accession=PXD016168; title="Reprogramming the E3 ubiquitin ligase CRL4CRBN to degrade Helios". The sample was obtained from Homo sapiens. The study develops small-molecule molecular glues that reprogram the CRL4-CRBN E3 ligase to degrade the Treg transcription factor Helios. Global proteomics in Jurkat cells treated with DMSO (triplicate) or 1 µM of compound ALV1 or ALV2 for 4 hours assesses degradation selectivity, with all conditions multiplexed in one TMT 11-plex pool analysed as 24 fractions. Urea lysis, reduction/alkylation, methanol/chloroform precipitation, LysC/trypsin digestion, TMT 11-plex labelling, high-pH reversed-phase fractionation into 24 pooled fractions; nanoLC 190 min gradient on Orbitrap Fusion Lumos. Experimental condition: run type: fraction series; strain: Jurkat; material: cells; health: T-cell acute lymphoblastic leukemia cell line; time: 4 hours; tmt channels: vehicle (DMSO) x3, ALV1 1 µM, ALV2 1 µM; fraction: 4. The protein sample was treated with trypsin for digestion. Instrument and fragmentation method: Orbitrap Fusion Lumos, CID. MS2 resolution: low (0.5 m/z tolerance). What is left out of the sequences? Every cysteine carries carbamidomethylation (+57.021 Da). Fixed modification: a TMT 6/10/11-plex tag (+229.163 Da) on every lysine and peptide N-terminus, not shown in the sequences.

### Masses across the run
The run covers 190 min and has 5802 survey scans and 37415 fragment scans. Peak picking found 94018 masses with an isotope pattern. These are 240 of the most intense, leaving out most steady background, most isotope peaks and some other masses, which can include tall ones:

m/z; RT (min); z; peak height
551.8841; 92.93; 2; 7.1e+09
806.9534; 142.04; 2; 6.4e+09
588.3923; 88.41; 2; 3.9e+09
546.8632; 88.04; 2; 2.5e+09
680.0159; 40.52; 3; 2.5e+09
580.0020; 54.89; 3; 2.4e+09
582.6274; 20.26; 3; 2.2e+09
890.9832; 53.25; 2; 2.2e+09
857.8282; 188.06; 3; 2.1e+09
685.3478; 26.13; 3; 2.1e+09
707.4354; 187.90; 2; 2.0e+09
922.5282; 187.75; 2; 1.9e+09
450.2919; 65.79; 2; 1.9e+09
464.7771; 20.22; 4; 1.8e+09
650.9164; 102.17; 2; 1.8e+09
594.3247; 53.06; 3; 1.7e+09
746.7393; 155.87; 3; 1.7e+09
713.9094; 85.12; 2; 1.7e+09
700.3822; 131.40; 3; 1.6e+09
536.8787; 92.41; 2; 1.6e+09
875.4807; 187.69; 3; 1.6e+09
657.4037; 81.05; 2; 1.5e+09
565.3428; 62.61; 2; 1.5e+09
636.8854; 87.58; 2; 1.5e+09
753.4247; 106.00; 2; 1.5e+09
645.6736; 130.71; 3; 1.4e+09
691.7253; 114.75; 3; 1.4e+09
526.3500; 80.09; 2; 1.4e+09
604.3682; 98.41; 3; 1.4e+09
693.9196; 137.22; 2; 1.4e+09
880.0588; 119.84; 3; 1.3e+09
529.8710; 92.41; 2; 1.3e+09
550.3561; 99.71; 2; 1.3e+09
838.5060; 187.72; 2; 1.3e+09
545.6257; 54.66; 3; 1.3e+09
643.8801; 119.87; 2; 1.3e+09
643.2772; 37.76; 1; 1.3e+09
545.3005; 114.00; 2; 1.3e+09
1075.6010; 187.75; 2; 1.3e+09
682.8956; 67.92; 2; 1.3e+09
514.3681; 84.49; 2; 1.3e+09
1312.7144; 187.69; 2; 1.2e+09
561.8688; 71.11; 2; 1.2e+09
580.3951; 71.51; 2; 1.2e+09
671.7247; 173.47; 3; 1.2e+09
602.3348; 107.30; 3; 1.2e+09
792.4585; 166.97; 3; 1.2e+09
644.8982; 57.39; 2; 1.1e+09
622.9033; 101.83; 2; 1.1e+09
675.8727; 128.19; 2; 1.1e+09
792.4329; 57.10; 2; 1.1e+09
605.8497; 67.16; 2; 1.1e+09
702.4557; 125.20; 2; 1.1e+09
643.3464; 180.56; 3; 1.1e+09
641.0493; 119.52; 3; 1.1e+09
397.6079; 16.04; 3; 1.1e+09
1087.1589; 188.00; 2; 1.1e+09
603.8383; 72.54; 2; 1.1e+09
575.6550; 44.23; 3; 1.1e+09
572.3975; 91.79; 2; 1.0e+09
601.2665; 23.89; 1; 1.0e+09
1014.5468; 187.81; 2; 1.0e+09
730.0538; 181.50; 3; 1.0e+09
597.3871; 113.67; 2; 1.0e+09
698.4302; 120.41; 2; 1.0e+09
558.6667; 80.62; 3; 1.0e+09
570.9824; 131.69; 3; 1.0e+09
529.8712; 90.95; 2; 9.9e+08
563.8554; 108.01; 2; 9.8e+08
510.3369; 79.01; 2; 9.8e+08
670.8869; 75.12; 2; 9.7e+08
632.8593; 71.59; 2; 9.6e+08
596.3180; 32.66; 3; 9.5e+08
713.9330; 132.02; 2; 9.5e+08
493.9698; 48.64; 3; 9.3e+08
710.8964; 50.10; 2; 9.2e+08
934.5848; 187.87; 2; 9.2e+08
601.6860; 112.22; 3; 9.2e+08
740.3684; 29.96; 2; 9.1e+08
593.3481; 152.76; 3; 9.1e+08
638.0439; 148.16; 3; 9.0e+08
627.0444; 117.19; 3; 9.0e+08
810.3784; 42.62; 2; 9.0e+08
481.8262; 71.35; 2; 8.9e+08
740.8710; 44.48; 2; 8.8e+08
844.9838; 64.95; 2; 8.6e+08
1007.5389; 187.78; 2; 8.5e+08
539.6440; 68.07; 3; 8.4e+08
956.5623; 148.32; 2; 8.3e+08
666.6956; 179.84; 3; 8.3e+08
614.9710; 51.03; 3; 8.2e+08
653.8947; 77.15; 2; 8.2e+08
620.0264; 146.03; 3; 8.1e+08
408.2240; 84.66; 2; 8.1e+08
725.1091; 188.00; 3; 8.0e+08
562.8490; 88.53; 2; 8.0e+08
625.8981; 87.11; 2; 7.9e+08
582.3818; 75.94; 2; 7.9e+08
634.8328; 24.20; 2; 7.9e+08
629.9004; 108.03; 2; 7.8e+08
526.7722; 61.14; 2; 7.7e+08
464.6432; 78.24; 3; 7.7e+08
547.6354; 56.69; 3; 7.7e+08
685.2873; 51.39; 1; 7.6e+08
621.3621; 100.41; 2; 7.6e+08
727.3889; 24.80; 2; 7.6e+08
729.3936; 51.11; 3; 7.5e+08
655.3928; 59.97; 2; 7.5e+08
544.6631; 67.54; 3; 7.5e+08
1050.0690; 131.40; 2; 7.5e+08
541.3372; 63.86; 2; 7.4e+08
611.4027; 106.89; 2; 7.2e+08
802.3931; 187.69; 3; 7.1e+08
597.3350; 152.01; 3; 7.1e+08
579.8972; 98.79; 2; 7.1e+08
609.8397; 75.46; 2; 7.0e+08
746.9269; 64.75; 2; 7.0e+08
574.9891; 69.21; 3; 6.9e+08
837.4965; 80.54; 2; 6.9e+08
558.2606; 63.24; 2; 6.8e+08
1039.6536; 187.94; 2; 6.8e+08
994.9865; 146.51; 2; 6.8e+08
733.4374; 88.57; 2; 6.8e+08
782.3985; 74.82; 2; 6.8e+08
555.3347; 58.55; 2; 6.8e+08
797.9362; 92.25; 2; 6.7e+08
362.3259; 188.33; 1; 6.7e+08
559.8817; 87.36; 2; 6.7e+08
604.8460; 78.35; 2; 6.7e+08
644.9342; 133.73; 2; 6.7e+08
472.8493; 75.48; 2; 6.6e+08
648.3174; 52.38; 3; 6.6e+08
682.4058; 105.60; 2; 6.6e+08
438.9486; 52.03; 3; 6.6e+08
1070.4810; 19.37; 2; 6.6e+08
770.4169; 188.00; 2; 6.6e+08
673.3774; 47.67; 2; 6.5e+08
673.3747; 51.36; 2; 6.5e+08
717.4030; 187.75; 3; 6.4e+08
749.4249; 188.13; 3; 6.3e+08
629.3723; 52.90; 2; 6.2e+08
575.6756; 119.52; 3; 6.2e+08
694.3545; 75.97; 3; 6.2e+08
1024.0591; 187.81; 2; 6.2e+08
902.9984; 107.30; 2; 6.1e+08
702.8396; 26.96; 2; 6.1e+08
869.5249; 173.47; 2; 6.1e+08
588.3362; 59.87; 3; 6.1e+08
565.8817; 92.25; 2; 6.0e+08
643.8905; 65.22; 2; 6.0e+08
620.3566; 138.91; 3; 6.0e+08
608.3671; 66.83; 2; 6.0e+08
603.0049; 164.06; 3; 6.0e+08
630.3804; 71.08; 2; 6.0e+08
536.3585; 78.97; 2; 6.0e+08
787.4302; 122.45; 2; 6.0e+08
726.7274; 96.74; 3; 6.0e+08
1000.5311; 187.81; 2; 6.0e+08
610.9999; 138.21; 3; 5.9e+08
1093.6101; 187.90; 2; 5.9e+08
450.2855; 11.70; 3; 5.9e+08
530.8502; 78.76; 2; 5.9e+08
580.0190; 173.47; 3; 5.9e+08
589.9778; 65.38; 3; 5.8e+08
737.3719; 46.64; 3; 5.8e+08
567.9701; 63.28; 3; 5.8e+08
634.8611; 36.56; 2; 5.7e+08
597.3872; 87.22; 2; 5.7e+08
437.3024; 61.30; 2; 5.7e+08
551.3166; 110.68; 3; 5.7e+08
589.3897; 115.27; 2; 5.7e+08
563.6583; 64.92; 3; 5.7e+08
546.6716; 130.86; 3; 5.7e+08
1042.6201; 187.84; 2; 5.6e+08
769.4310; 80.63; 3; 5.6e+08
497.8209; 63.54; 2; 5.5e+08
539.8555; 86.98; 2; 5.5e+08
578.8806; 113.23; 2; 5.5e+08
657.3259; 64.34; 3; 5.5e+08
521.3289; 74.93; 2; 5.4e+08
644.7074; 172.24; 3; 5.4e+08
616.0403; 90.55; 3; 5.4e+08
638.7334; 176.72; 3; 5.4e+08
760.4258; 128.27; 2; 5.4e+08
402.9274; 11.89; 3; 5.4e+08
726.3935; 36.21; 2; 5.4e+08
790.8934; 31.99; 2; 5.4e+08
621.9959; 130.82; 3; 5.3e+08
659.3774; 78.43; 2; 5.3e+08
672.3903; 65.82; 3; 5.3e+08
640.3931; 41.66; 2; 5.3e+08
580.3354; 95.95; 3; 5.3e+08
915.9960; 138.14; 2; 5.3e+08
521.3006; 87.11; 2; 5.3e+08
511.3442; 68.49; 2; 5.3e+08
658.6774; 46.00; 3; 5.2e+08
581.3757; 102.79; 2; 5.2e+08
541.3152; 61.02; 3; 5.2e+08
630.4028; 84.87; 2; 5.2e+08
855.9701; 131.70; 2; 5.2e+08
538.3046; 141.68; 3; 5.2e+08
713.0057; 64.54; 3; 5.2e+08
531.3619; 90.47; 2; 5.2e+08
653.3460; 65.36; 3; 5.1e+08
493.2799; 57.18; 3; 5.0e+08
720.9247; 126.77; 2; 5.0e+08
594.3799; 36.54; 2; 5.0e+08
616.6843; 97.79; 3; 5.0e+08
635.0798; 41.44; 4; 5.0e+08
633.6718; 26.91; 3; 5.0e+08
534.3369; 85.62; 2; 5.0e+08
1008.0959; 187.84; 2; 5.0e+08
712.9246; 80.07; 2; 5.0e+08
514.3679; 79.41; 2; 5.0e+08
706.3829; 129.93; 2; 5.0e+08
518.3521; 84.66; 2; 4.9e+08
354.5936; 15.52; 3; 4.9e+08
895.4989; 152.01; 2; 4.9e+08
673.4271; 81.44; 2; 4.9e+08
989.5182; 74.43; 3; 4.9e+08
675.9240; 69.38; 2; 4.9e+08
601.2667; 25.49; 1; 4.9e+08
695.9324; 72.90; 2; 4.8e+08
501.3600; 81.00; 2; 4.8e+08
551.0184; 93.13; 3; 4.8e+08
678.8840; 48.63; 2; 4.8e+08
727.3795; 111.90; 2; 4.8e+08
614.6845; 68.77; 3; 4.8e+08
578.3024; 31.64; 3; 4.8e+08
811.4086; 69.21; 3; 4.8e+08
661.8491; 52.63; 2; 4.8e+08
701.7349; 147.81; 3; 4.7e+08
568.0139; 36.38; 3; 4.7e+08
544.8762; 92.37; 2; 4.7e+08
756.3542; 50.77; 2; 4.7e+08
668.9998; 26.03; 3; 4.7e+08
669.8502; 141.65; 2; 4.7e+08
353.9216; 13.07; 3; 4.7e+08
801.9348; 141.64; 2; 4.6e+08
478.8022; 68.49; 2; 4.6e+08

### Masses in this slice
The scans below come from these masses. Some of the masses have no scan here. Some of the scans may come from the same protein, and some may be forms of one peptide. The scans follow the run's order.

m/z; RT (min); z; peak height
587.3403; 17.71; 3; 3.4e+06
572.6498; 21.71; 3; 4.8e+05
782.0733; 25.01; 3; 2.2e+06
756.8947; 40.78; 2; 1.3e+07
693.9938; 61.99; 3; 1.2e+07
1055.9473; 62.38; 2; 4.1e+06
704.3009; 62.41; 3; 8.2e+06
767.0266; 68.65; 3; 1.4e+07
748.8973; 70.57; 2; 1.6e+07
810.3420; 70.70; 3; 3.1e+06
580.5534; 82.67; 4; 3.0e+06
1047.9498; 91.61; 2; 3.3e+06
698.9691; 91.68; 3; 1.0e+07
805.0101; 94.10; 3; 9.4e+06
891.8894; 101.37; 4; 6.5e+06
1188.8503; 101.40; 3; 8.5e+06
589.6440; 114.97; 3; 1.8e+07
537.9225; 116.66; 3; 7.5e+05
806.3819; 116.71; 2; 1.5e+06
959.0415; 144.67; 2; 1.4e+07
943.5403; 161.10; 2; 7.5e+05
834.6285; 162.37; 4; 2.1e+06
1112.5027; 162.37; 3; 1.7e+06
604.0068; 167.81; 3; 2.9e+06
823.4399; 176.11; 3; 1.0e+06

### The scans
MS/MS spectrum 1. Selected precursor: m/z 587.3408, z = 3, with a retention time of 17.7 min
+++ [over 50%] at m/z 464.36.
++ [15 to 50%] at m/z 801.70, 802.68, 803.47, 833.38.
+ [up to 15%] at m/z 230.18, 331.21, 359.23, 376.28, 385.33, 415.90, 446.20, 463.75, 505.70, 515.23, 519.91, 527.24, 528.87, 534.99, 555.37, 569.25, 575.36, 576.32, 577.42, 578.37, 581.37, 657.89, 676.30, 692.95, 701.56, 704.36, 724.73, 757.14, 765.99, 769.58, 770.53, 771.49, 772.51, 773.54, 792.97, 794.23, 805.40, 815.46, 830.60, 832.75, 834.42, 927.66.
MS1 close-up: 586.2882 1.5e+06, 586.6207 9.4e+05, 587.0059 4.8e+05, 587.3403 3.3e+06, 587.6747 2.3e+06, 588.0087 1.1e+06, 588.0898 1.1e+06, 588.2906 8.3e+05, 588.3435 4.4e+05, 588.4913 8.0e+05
Assignment: ESEEEPPKK [near certain, 99%]
Protein: Protein DEK (DEK, P35659)
Identified fragments:
464.36 → y4 2+
833.38 → b5
701.56 → y8 2+
704.36 → b4
575.36 → b3
528.87 → y5 2+
834.42 → b5 isotope
415.90 → y3 2+
519.91 → y5-H2O 2+
376.28 → y1
927.66 → y4
657.89 → y7 2+
830.60 → y3
576.32 → b3 isotope

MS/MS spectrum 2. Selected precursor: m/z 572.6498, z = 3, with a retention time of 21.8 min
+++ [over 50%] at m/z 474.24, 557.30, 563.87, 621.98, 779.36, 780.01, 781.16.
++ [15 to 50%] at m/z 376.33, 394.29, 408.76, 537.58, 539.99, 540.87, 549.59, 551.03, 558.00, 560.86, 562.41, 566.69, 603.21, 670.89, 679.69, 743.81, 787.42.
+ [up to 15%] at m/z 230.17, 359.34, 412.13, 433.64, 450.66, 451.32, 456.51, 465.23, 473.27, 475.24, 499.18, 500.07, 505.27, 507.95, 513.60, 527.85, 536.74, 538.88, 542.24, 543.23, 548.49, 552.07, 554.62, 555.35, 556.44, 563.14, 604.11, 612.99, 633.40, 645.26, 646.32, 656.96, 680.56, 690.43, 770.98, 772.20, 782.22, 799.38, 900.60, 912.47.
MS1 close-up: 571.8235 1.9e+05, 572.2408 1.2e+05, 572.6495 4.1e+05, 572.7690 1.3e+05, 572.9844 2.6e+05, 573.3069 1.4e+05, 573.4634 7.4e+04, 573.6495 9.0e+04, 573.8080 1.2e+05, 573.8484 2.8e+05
Assignment: EDEGRLPGAGEK [near certain, 99%]
Protein: CTD small phosphatase-like protein (CTDSPL, O15194)
Identified fragments:
621.98 → y10 2+
557.30 → y9 2+
474.24 → b2
408.76 → b5 2+
679.69 → y11 2+
787.42 → y6
603.21 → b3
562.41 → y3
566.69 → parent-H2O 3+
376.33 → y1
394.29 → y6 2+
912.47 → b6-NH3
542.24 → b8 2+
465.23 → b6 2+
548.49 → y9-H2O 2+
799.38 → b5-NH3
612.99 → y10-H2O 2+
900.60 → y7
690.43 → y5
633.40 → y4
505.27 → y2
604.11 → b3 isotope
475.24 → b2 isotope

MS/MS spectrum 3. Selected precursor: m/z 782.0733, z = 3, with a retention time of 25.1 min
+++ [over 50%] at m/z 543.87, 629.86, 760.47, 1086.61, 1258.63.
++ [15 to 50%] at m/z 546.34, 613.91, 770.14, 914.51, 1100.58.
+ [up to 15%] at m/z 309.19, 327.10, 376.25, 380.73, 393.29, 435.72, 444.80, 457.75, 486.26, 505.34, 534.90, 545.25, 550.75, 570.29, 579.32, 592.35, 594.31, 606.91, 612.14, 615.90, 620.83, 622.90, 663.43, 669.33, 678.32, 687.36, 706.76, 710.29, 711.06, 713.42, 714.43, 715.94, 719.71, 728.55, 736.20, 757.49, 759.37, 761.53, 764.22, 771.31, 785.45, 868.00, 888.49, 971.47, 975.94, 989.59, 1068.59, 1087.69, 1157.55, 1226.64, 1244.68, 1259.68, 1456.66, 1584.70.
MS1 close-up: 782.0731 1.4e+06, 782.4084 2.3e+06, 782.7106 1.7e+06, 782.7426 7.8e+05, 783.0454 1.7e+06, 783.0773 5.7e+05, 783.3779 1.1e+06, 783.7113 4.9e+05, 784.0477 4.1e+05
Assignment: SASAPAAEGEGTPTQPASEK [near certain, 99%]
Protein: Protein DEK (DEK, P35659)
Identified fragments:
760.47 → y5
1086.61 → y8
543.87 → y8 2+
629.86 → b12 2+
1258.63 → b12
914.51 → b8
1100.58 → b10
546.34 → b4
613.91 → y10-H2O 2+
669.33 → b13-H2O 2+
579.32 → b11 2+
714.43 → b6
550.75 → b10 2+
622.90 → y10 2+
989.59 → y7
457.75 → b8 2+
376.25 → y1
620.83 → b12-H2O 2+
594.31 → y9 2+
592.35 → y3
888.49 → y6
1157.55 → b11
715.94 → y12 2+
380.73 → y5 2+
1259.68 → b12 isotope
761.53 → y5 isotope
1584.70 → b15
868.00 → b17-H2O 2+
785.45 → b7
505.34 → y2
444.80 → y6 2+
1456.66 → b14
1087.69 → y8 isotope
1226.64 → y10-H2O
1068.59 → y8-H2O
687.36 → y11 2+
663.43 → y4
570.29 → b11-H2O 2+
1244.68 → y10
757.49 → a7

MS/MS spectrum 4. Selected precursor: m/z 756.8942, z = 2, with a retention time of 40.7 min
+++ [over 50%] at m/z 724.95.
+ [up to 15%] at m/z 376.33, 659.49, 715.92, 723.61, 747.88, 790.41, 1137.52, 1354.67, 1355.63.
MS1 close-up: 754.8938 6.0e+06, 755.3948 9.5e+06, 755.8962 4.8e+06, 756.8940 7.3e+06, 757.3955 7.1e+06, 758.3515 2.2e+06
Assignment: GMGSLDAM(+15.99)EK [toss-up, 60%]
Protein: Inosine-5'-monophosphate dehydrogenase 1 (IMPDH1, P20839), if the peptide is right
Identified fragments:
790.41 → b6
723.61 → y4
747.88 → parent-H2O 2+
376.33 → y1
1137.52 → b9

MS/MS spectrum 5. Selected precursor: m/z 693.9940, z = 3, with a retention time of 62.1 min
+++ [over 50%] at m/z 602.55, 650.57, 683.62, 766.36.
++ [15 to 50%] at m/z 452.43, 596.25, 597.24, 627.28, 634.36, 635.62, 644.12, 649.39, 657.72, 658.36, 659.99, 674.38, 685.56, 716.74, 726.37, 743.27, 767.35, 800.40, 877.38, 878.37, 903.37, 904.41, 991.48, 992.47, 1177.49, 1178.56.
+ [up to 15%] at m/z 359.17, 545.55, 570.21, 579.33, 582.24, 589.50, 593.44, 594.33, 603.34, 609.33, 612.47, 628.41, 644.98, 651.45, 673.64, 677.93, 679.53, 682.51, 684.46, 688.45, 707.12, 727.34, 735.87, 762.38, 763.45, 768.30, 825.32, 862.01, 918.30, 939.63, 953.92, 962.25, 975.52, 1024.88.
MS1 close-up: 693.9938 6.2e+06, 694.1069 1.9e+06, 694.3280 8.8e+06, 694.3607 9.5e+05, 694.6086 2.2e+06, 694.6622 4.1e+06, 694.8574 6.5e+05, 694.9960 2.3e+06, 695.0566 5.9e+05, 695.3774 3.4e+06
Assignment: EFQQN(+0.98)NWHAVGCGFR [very likely, 90%]; alternatively EFQQNN(+0.98)WHAVGCGFR [long shot, 5%]
Localization is not certain.
Protein: Methionine adenosyltransferase 2 subunit beta (MAT2B, Q9NZL9)
Identified fragments under the best match:
766.36 → y7
602.55 → y10 2+
877.38 → b5
596.25 → y5
452.43 → y8 2+
743.27 → b10 2+
903.37 → y8
657.72 → b8 2+
991.48 → b6
659.99 → y11 2+
1177.49 → b7
634.36 → b3
545.55 → y9 2+
762.38 → b4
589.50 → b7 2+
953.92 → b14 2+
359.17 → b1
593.44 → y10-H2O 2+

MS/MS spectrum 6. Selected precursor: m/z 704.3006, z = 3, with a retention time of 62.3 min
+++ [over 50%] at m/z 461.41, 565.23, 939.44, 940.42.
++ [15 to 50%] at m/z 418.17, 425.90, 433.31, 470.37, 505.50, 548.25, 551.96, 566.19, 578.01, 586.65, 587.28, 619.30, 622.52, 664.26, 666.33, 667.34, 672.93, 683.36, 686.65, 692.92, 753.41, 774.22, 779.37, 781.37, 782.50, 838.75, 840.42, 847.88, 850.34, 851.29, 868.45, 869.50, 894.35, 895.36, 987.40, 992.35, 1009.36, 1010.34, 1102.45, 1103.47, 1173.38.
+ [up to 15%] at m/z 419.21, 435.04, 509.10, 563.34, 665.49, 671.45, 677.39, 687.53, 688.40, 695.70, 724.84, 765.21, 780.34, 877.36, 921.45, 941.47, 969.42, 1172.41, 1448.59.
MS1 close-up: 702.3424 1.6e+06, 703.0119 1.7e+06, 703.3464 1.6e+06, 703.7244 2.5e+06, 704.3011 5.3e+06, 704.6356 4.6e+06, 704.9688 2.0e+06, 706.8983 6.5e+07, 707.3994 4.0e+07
Assignment: SYWDSAYDDDVM(+15.99)ENR [near certain, 99%]
Protein: Sorting nexin-17 (SNX17, Q15036)
Identified fragments:
939.44 → b6
565.23 → y4
774.22 → b11 2+
551.96 → b7 2+
1009.36 → y8
586.65 → y9 2+
566.19 → y4 isotope
894.35 → y7
548.25 → y4-NH3
418.17 → y3
666.33 → b3
868.45 → b5
781.37 → b4
622.52 → y10 2+
840.42 → a5
779.37 → y6
1102.45 → b7
992.35 → y8-NH3
664.26 → y5
753.41 → a4
850.34 → b5-H2O
505.50 → y8 2+
1172.41 → y9
921.45 → b6-H2O
877.36 → y7-NH3

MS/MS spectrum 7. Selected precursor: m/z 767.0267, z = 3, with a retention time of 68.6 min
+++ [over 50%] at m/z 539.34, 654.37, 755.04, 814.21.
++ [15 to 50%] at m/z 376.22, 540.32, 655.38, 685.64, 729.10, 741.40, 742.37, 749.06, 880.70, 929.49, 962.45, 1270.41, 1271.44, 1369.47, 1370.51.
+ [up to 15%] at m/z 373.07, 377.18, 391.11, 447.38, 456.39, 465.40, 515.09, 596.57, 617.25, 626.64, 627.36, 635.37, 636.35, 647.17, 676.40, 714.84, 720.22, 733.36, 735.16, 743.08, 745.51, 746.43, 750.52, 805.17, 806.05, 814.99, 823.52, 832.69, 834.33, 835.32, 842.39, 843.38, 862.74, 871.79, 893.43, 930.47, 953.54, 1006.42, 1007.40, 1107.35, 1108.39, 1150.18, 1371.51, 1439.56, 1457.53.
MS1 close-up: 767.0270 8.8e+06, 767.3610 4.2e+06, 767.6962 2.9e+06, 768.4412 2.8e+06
Assignment: no reliable match

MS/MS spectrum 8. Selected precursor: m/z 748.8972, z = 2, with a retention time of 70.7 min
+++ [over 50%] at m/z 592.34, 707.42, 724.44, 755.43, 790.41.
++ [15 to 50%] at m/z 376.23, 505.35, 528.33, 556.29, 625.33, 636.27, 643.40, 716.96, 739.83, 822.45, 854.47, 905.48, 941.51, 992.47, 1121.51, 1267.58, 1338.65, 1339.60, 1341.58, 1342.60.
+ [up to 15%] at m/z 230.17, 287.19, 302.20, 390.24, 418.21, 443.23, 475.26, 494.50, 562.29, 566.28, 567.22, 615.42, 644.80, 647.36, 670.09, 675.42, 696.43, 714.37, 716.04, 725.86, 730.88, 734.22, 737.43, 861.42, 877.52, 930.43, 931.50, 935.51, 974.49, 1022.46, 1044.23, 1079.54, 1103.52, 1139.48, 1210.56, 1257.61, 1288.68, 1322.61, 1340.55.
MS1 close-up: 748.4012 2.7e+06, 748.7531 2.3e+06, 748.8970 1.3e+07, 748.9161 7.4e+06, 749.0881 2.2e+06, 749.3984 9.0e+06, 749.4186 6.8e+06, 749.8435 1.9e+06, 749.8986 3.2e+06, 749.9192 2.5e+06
Assignment: GMGSLDAMEK [near certain, 99%]
Protein: Inosine-5'-monophosphate dehydrogenase 1 (IMPDH1, P20839)
Identified fragments:
790.41 → b6
707.42 → y4
376.23 → y1
505.35 → y2
1121.51 → b9
739.83 → parent-H2O 2+
992.47 → b8
822.45 → y5
636.27 → y3
1079.54 → y8
861.42 → b7
675.42 → b5
562.29 → b4
418.21 → b2
935.51 → y6
1103.52 → b9-H2O
1210.56 → y9
974.49 → b8-H2O
287.19 → b1
390.24 → a2
1022.46 → y7
475.26 → b3
647.36 → a5

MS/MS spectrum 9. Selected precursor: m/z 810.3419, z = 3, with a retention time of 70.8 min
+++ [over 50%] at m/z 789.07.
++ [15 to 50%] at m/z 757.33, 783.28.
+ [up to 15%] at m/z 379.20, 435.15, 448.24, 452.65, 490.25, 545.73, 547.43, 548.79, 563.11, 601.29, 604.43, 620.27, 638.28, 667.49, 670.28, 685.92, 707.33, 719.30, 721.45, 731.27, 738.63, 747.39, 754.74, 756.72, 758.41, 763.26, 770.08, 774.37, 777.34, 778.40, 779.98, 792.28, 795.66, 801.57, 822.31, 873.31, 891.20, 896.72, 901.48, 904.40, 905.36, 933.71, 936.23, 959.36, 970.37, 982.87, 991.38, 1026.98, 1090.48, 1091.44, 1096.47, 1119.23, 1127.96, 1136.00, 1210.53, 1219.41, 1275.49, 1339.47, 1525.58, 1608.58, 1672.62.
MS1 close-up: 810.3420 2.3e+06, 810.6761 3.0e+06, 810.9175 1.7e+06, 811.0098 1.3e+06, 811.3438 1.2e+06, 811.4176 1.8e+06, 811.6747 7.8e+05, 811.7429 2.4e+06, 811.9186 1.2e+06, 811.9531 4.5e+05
Assignment: M(+15.99)IGCDNCNEWFHGDCIR [near certain, 99%]
Protein: CXXC-type zinc finger protein 1 (CXXC1, Q9P0U4)
Identified fragments:
757.33 → y6
620.27 → y5
904.40 → y7
991.38 → b14 2+
670.28 → b9 2+
1339.47 → b9
758.41 → y6 isotope
448.24 → y3
1090.48 → y8
379.20 → y6 2+
545.73 → y8 2+
822.31 → b5
1127.96 → b16 2+
490.25 → b2
1096.47 → b7
563.11 → y4
667.49 → y10 2+
763.26 → b10 2+
1525.58 → b10
1672.62 → b11
1091.44 → y8 isotope

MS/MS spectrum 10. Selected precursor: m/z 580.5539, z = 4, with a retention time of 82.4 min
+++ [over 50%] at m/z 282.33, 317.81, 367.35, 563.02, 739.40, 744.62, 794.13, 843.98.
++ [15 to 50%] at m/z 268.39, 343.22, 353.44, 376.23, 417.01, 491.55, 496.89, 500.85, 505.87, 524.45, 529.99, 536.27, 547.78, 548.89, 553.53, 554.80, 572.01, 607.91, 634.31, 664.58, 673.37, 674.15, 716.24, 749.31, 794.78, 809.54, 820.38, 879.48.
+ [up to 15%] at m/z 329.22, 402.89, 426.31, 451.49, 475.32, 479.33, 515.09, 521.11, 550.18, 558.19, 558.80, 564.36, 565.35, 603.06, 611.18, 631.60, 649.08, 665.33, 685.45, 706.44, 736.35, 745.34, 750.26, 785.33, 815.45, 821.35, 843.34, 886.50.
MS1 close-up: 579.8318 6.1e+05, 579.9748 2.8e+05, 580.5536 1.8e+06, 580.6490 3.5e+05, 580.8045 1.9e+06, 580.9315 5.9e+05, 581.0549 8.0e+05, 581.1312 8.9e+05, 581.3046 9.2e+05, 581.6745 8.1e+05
Assignment: VPHAVVCIVGTHADLCGER [near certain, 99%]
Protein: Malignant fibrous histiocytoma-amplified sequence 1 (MFHAS1, Q9Y4C4)
Identified fragments:
317.81 → b4 2+ or y5 2+
744.62 → y13 2+
794.13 → y14 2+
282.33 → b3 2+
367.35 → b5 2+
529.99 → y9 2+
496.89 → b7 2+ or y13 3+
417.01 → b6 2+
664.58 → y12 2+ or y18 3+
607.91 → y11 2+
820.38 → y7
749.31 → y6
553.53 → b8 2+
343.22 → y3-H2O
634.31 → y5 or b4
329.22 → b1
843.34 → y15 2+ or b14 2+
426.31 → b2
631.60 → b10 2+
521.11 → y4
558.19 → y10 2+
603.06 → b9 2+
821.35 → y7 isotope
750.26 → y6 isotope

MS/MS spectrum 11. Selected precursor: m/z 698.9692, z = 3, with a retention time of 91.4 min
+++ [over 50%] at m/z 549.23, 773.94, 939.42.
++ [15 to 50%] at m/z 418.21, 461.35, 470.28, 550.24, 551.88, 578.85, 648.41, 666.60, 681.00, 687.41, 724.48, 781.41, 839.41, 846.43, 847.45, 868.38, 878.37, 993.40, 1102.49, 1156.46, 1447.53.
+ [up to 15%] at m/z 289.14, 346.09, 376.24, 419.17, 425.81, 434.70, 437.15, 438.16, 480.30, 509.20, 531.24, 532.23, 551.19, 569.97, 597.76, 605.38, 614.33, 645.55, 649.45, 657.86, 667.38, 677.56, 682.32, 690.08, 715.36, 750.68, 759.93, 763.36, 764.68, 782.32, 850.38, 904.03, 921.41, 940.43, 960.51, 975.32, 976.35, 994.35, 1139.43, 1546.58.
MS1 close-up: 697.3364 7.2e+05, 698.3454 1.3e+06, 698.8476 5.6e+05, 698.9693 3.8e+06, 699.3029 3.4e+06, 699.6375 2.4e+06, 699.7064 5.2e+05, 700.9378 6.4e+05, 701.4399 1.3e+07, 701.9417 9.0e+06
Compared with scan 6, the neutral mass is about 15.99 Da lighter. The peaks in common include scan 6's b4, b5, b6, b7, b7 2+, b11 2+ and y3. Moved by the same mass: scan 6's y4 to 549.23, y5 to 648.41, y6 to 763.36, y7 to 878.37, y8 to 993.40.
Assignment: SYWDSAYDDDVMENR [near certain, 99%]
Protein: Sorting nexin-17 (SNX17, Q15036)
Identified fragments:
773.94 → b11 2+
939.42 → b6
549.23 → y4
993.40 → y8
578.85 → y9 2+
418.21 → y3
839.41 → b12 2+
551.88 → b7 2+
724.48 → b10 2+
878.37 → y7
550.24 → y4 isotope
1156.46 → y9
781.41 → b4
648.41 → y5
470.28 → b6 2+
1447.53 → b10
868.38 → b5
1102.49 → b7
940.43 → b6 isotope
763.36 → y6
289.14 → y2
850.38 → b5-H2O
904.03 → b13 2+
605.38 → y10-H2O 2+
657.86 → y11 2+ or b9-H2O 2+
419.17 → y3 isotope
715.36 → y12 2+ or b10-H2O 2+
569.97 → y9-H2O 2+
976.35 → y8-NH3
532.23 → y4-NH3
480.30 → b2
614.33 → y10 2+
994.35 → y8 isotope
921.41 → b6-H2O
1139.43 → y9-NH3
975.32 → y8-H2O
782.32 → b4 isotope
434.70 → b5 2+
531.24 → y4-H2O
1546.58 → b11

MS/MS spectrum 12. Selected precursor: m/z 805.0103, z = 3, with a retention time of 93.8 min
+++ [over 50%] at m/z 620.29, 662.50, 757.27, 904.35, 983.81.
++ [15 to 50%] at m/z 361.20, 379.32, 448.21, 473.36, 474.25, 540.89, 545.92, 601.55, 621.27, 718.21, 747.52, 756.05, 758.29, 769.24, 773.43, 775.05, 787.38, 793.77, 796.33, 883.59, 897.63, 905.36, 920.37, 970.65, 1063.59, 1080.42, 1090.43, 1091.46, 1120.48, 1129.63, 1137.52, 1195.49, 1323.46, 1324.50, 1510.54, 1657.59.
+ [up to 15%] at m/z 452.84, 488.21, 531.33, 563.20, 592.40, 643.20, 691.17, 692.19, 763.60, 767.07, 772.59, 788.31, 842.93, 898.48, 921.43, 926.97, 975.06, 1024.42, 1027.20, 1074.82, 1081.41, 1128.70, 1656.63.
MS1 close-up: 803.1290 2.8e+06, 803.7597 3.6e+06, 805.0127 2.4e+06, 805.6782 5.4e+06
Compared with scan 9, this peptide measures about 15.99 Da lighter. Shared peaks include that scan's y3, y4, y5, y6, y6 2+, y7, y8 and y8 2+. Shifted by that mass, divided by the ion's charge: scan 9's b7 to 1080.42, b9 to 1323.46, b9 2+ to 662.50, b11 to 1656.63, b14 2+ to 983.81.
Assignment: MIGCDNCNEWFHGDCIR [near certain, 99%]
Protein: CXXC-type zinc finger protein 1 (CXXC1, Q9P0U4)
Identified fragments:
620.29 → y5
757.27 → y6
662.50 → b9 2+
904.35 → y7
983.81 → b14 2+
758.29 → y6 isotope
621.27 → y5 isotope
1323.46 → b9
1324.50 → b9 isotope
897.63 → b12 2+
1090.43 → y8
448.21 → y3
379.32 → y6 2+
545.92 → y8 2+
361.20 → b1
920.37 → b6
1063.59 → b15 2+
747.52 → y11 2+
970.65 → y15 2+
1080.42 → b7
691.17 → b4
921.43 → b6 isotope
531.33 → b3
452.84 → y7 2+
1081.41 → b7 isotope
563.20 → y4
1027.20 → y16 2+
1656.63 → b11

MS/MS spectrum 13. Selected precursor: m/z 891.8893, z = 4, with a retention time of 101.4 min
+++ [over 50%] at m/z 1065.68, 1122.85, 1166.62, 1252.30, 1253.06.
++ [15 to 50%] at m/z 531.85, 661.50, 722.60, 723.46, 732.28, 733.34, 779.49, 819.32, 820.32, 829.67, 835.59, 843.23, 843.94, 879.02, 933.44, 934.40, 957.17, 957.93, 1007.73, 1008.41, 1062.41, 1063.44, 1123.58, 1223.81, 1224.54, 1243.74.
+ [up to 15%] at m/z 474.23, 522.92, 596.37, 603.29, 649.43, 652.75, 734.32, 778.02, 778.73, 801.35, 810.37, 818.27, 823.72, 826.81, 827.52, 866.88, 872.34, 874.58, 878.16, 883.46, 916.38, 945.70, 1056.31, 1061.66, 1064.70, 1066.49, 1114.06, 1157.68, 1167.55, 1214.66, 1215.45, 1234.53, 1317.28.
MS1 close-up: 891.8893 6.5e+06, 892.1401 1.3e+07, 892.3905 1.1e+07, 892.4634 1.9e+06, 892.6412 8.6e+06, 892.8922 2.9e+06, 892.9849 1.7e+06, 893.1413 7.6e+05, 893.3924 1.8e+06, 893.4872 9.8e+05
Assignment: EDEESNEGDSDDTDLQIFCVSCGHPINPR [near certain, 99%]
Protein: CXXC-type zinc finger protein 1 (CXXC1, Q9P0U4)
Identified fragments:
1252.30 → y22 2+
1122.85 → y19 2+
722.60 → y12 2+
732.28 → b4
1062.41 → b7
819.32 → b5
957.17 → y16 2+
933.44 → b6 or y8-NH3
1007.73 → y17 2+
843.23 → y14 2+
1063.44 → b7 isotope
820.32 → b5 isotope
1223.81 → y21 2+
603.29 → b3
1234.53 → b9
1061.66 → b17 2+
801.35 → b5-H2O
878.16 → y23 3+
916.38 → b6-NH3 or y24 3+
596.37 → y5
1214.66 → y21-H2O 2+
474.23 → b2

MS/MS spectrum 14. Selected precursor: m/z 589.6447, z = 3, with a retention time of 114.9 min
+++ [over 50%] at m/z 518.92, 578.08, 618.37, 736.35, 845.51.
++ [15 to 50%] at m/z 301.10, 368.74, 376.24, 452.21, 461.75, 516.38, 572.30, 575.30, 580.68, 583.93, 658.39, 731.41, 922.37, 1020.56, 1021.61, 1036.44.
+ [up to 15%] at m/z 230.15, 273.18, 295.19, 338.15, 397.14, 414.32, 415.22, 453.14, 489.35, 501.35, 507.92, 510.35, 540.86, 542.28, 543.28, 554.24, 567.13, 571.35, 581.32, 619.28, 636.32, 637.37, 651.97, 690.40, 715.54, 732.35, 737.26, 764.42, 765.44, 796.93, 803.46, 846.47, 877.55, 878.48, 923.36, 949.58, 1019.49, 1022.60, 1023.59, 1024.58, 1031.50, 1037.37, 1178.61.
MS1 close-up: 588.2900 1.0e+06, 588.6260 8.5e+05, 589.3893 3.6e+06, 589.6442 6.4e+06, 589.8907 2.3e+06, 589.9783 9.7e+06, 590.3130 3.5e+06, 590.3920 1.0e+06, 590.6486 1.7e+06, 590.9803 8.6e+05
Assignment: TSTVINWFHNYR [near certain, 99%]
Protein: Homeobox protein cut-like 1 (CUX1, P39880)
Identified fragments:
618.37 → b4
736.35 → y5
845.51 → b6
518.92 → y7 2+
731.41 → b5
583.93 → parent-H2O 3+
452.21 → y3
922.37 → y6
575.30 → y8 2+
461.75 → y6 2+
1036.44 → y7
516.38 → b7 2+
658.39 → b9 2+
368.74 → y5 2+
846.47 → b6 isotope
737.26 → y5 isotope
796.93 → b11 2+
1031.50 → b7
414.32 → b6-H2O 2+
295.19 → y4 2+
715.54 → b10 2+
338.15 → y2
1178.61 → b8
453.14 → y3 isotope
619.28 → b4 isotope
923.36 → y6 isotope
501.35 → b3-H2O
1037.37 → y7 isotope
732.35 → b5 isotope
571.35 → y4-H2O
1019.49 → y7-NH3

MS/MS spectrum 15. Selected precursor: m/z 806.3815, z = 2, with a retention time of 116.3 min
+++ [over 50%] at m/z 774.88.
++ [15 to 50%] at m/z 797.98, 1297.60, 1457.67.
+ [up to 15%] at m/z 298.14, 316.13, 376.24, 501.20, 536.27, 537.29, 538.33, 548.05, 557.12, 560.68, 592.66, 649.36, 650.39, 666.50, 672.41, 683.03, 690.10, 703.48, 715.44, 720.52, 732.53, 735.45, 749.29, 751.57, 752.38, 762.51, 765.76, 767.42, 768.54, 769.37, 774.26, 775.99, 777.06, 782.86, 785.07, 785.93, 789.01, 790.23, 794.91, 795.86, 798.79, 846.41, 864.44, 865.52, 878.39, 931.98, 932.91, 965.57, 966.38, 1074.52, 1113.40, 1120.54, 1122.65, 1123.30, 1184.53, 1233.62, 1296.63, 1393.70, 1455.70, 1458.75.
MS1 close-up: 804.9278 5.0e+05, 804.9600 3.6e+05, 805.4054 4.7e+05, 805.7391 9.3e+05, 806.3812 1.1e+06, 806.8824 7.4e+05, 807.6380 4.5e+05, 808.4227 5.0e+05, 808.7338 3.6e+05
Assignment: FLNMETM(+15.99)ALCH [very likely, 85%]
Protein: Calcineurin B homologous protein 3 (TESC, Q96BS2)
Identified fragments:
316.13 → y2
1296.63 → b9
846.41 → b5-H2O
864.44 → b5
735.45 → b4
965.57 → b6
298.14 → y2-H2O

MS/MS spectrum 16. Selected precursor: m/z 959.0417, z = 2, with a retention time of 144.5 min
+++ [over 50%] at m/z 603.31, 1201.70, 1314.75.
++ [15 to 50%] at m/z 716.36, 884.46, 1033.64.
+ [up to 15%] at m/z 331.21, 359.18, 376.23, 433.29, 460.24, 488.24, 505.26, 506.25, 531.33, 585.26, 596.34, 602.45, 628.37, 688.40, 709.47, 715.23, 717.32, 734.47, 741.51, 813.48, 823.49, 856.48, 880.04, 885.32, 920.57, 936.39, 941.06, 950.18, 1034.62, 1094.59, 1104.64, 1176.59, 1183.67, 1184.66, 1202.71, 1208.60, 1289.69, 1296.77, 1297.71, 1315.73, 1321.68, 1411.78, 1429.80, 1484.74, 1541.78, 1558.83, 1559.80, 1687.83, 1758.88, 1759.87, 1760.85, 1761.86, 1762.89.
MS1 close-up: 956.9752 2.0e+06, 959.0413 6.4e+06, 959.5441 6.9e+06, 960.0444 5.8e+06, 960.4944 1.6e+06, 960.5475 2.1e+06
Assignment: EEDIPAPLNLYGK [near certain, 99%]
Protein: Methionine adenosyltransferase 2 subunit beta (MAT2B, Q9NZL9)
Identified fragments:
603.31 → b3
1201.70 → y9
1314.75 → y10
716.36 → b4
1033.64 → y7
884.46 → b6
1202.71 → y9 isotope
596.34 → y3
433.29 → y2
1484.74 → b11
1429.80 → y11
488.24 → b2
823.49 → y5
1315.73 → y10 isotope
709.47 → y4
950.18 → parent-H2O 2+
1321.68 → b10
1104.64 → y8
813.48 → b5
1558.83 → y12
359.18 → b1
1208.60 → b9
688.40 → a4
1094.59 → b8
1541.78 → b12
856.48 → a6
1034.62 → y7 isotope
460.24 → a2
1559.80 → y12 isotope
376.23 → y1
717.32 → b4 isotope
885.32 → b6 isotope
585.26 → b3-H2O
1411.78 → y11-H2O
331.21 → a1

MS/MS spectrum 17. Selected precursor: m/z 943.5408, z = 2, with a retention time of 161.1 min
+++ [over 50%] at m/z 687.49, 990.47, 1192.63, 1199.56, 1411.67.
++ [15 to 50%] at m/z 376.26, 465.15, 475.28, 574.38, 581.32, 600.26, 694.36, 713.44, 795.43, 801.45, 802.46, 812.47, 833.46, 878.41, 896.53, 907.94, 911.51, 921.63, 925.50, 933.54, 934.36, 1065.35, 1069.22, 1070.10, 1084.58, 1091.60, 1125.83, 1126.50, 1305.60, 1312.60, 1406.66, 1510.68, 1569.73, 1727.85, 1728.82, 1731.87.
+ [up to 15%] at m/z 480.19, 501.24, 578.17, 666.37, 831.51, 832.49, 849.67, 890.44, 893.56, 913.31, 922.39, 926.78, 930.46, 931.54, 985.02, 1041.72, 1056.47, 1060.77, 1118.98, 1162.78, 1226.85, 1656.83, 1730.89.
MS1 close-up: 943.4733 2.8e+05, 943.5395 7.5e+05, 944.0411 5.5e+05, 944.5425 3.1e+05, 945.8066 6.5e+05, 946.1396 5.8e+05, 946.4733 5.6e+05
Assignment: SYTLTTGMDLVVK [near certain, 99%]
Protein: Intraflagellar transport protein 27 homolog (IFT27, Q9BW83)
Identified fragments:
1199.56 → b9
687.49 → y4
990.47 → y7
1411.67 → b11
1192.63 → y9
1091.60 → y8
795.43 → b5
1510.68 → b12
376.26 → y1
694.36 → b4
1312.60 → b10
581.32 → b3
934.36 → parent-H2O 2+
802.46 → y5
1305.60 → y10
475.28 → y2
1406.66 → y11
896.53 → b6
574.38 → y3
1084.58 → b8
878.41 → b6-H2O
1569.73 → y12
933.54 → y6
480.19 → b2
666.37 → a4
1056.47 → a8

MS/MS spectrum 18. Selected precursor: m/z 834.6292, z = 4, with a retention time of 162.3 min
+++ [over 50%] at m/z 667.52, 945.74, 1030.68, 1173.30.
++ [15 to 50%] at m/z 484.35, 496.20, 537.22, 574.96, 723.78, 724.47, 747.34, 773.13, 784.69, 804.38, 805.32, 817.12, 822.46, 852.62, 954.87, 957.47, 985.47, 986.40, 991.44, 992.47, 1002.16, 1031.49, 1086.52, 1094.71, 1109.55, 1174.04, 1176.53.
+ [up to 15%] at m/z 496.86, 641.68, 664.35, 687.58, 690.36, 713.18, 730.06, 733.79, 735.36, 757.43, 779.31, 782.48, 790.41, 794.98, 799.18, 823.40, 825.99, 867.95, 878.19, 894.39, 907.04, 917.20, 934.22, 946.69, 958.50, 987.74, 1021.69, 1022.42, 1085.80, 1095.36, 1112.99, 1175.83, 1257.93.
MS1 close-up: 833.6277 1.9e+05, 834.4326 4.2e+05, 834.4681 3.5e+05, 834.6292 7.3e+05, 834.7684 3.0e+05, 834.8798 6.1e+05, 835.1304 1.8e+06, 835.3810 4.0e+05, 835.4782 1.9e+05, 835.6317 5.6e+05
Assignment: GVDYASYYQGLWDCHGDQPDELSFQR [near certain, 99%]
Protein: Src kinase-associated phosphoprotein 1 (SKAP1, Q86WV1)
Identified fragments:
945.74 → y15 2+ or y23 3+
1030.68 → y17 2+
1173.30 → b18 2+
667.52 → b10 2+
985.47 → b7
1094.71 → y18 2+
804.38 → b6-H2O
852.62 → y14 2+
991.44 → y8
1002.16 → y16 2+
986.40 → b7 isotope
805.32 → b6-H2O isotope
537.22 → y4
992.47 → y8 isotope
822.46 → b6
735.36 → b5
794.98 → y13 2+
823.40 → b6 isotope
894.39 → y7
867.95 → y21 3+
1175.83 → y19 2+
779.31 → y6
664.35 → b4

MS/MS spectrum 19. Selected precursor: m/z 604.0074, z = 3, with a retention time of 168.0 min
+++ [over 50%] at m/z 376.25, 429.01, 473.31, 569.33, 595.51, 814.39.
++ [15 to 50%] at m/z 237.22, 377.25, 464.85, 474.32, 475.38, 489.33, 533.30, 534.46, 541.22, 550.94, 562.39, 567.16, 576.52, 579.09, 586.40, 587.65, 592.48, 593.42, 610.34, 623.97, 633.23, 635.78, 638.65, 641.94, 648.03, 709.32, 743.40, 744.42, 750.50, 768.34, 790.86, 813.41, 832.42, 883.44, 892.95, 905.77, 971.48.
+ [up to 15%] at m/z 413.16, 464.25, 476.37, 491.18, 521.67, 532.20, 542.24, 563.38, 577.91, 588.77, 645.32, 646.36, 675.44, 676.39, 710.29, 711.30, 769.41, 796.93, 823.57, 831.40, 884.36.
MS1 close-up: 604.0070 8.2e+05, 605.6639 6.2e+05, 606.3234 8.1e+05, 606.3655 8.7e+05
Assignment: FGVPIIADGGIQTVGH [near certain, 99%]
Protein: Inosine-5'-monophosphate dehydrogenase 1 (IMPDH1, P20839)
Identified fragments:
635.78 → b11 2+
579.09 → b10 2+
743.40 → b5
533.30 → b3
541.22 → y5
768.34 → y8
883.44 → y9
413.16 → y4

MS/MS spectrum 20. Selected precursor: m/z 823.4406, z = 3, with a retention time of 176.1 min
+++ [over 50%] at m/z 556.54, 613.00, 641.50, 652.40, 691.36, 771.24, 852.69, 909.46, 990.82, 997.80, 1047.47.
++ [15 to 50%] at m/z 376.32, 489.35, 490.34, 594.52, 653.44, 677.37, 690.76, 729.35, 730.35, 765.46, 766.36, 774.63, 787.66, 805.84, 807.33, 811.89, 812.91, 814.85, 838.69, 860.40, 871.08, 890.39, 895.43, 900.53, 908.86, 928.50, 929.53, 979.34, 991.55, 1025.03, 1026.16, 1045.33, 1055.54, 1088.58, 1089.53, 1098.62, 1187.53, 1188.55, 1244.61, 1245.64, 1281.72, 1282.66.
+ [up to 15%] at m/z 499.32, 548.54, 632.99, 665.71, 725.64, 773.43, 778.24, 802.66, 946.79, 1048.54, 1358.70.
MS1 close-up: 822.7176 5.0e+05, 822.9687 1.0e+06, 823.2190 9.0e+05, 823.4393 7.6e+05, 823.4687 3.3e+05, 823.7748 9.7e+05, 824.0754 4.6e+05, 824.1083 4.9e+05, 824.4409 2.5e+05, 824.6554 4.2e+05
Assignment: DWEISHNLGVCYIYLK [near certain, 99%]
Protein: BBSome complex member BBS4 (BBS4, Q96RK4)
Identified fragments:
652.40 → y3
641.50 → b9 2+
852.69 → b12 2+
990.82 → b14 2+
556.54 → b7 2+
1047.47 → b15 2+
771.24 → b11 2+
613.00 → b8 2+
1088.58 → y6
765.46 → y4
376.32 → y1
653.44 → y3 isotope
489.35 → y2
690.76 → b10 2+
928.50 → y5
1244.61 → y8
1281.72 → b9
1282.66 → b9 isotope
908.86 → b13 2+
1245.64 → y8 isotope
766.36 → y4 isotope
1187.53 → y7
860.40 → b5
594.52 → y7 2+
490.34 → y2 isotope
773.43 → b4
499.32 → b6 2+

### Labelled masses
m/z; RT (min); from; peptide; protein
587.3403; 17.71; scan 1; ESEEEPPKK; DEK
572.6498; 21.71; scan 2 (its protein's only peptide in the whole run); EDEGRLPGAGEK; CTDSPL (rests on one peptide)
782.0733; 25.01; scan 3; SASAPAAEGEGTPTQPASEK; DEK
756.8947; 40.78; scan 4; GMGSLDAM(+15.99)EK (uncertain); IMPDH1, if the peptide is right
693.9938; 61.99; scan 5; EFQQN(+0.98)NWHAVGCGFR (site uncertain); MAT2B
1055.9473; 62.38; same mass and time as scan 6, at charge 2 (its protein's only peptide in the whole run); SYWDSAYDDDVM(+15.99)ENR; SNX17 (rests on one peptide)
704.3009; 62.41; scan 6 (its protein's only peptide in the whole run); SYWDSAYDDDVM(+15.99)ENR; SNX17 (rests on one peptide)
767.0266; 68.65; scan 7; unassigned; -
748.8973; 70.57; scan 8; GMGSLDAMEK; IMPDH1
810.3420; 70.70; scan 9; M(+15.99)IGCDNCNEWFHGDCIR; CXXC1
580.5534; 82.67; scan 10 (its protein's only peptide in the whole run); VPHAVVCIVGTHADLCGER; MFHAS1 (rests on one peptide)
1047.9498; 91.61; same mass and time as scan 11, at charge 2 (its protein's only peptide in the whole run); SYWDSAYDDDVMENR; SNX17 (rests on one peptide)
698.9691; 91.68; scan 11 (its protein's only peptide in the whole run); SYWDSAYDDDVMENR; SNX17 (rests on one peptide)
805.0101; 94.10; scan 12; MIGCDNCNEWFHGDCIR; CXXC1
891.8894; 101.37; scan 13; EDEESNEGDSDDTDLQIFCVSCGHPINPR; CXXC1
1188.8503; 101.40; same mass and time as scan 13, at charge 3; EDEESNEGDSDDTDLQIFCVSCGHPINPR; CXXC1
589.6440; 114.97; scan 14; TSTVINWFHNYR; CUX1
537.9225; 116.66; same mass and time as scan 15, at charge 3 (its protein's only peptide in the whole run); FLNMETM(+15.99)ALCH; TESC (rests on one peptide)
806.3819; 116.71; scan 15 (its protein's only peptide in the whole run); FLNMETM(+15.99)ALCH; TESC (rests on one peptide)
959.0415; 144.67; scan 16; EEDIPAPLNLYGK; MAT2B
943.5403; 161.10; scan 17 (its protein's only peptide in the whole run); SYTLTTGMDLVVK; IFT27 (rests on one peptide)
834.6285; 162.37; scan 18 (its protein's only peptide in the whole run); GVDYASYYQGLWDCHGDQPDELSFQR; SKAP1 (rests on one peptide)
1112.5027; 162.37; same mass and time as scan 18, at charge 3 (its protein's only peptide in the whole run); GVDYASYYQGLWDCHGDQPDELSFQR; SKAP1 (rests on one peptide)
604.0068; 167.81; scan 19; FGVPIIADGGIQTVGH; IMPDH1
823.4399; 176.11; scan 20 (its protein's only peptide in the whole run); DWEISHNLGVCYIYLK; BBS4 (rests on one peptide)

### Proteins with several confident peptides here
- Scans 1 and 3: 2 peptides of Protein DEK (DEK, P35659). These scans cover residues 2-21 and 250-258 of its 375 residues.
- Scans 5 and 16: 2 peptides of Methionine adenosyltransferase 2 subunit beta (MAT2B, Q9NZL9). These scans cover residues 47-61 and 149-161 of its 334 residues.
- Scans 8 and 19: 2 peptides of Inosine-5'-monophosphate dehydrogenase 1 (IMPDH1, P20839). These scans cover residues 357-372 and 413-422 of its 514 residues. Scan 4 may belong here too.
- Scans 9, 12 and 13: 2 peptides of CXXC-type zinc finger protein 1 (CXXC1, Q9P0U4). These scans cover residues 40-56 and 468-496 of its 656 residues.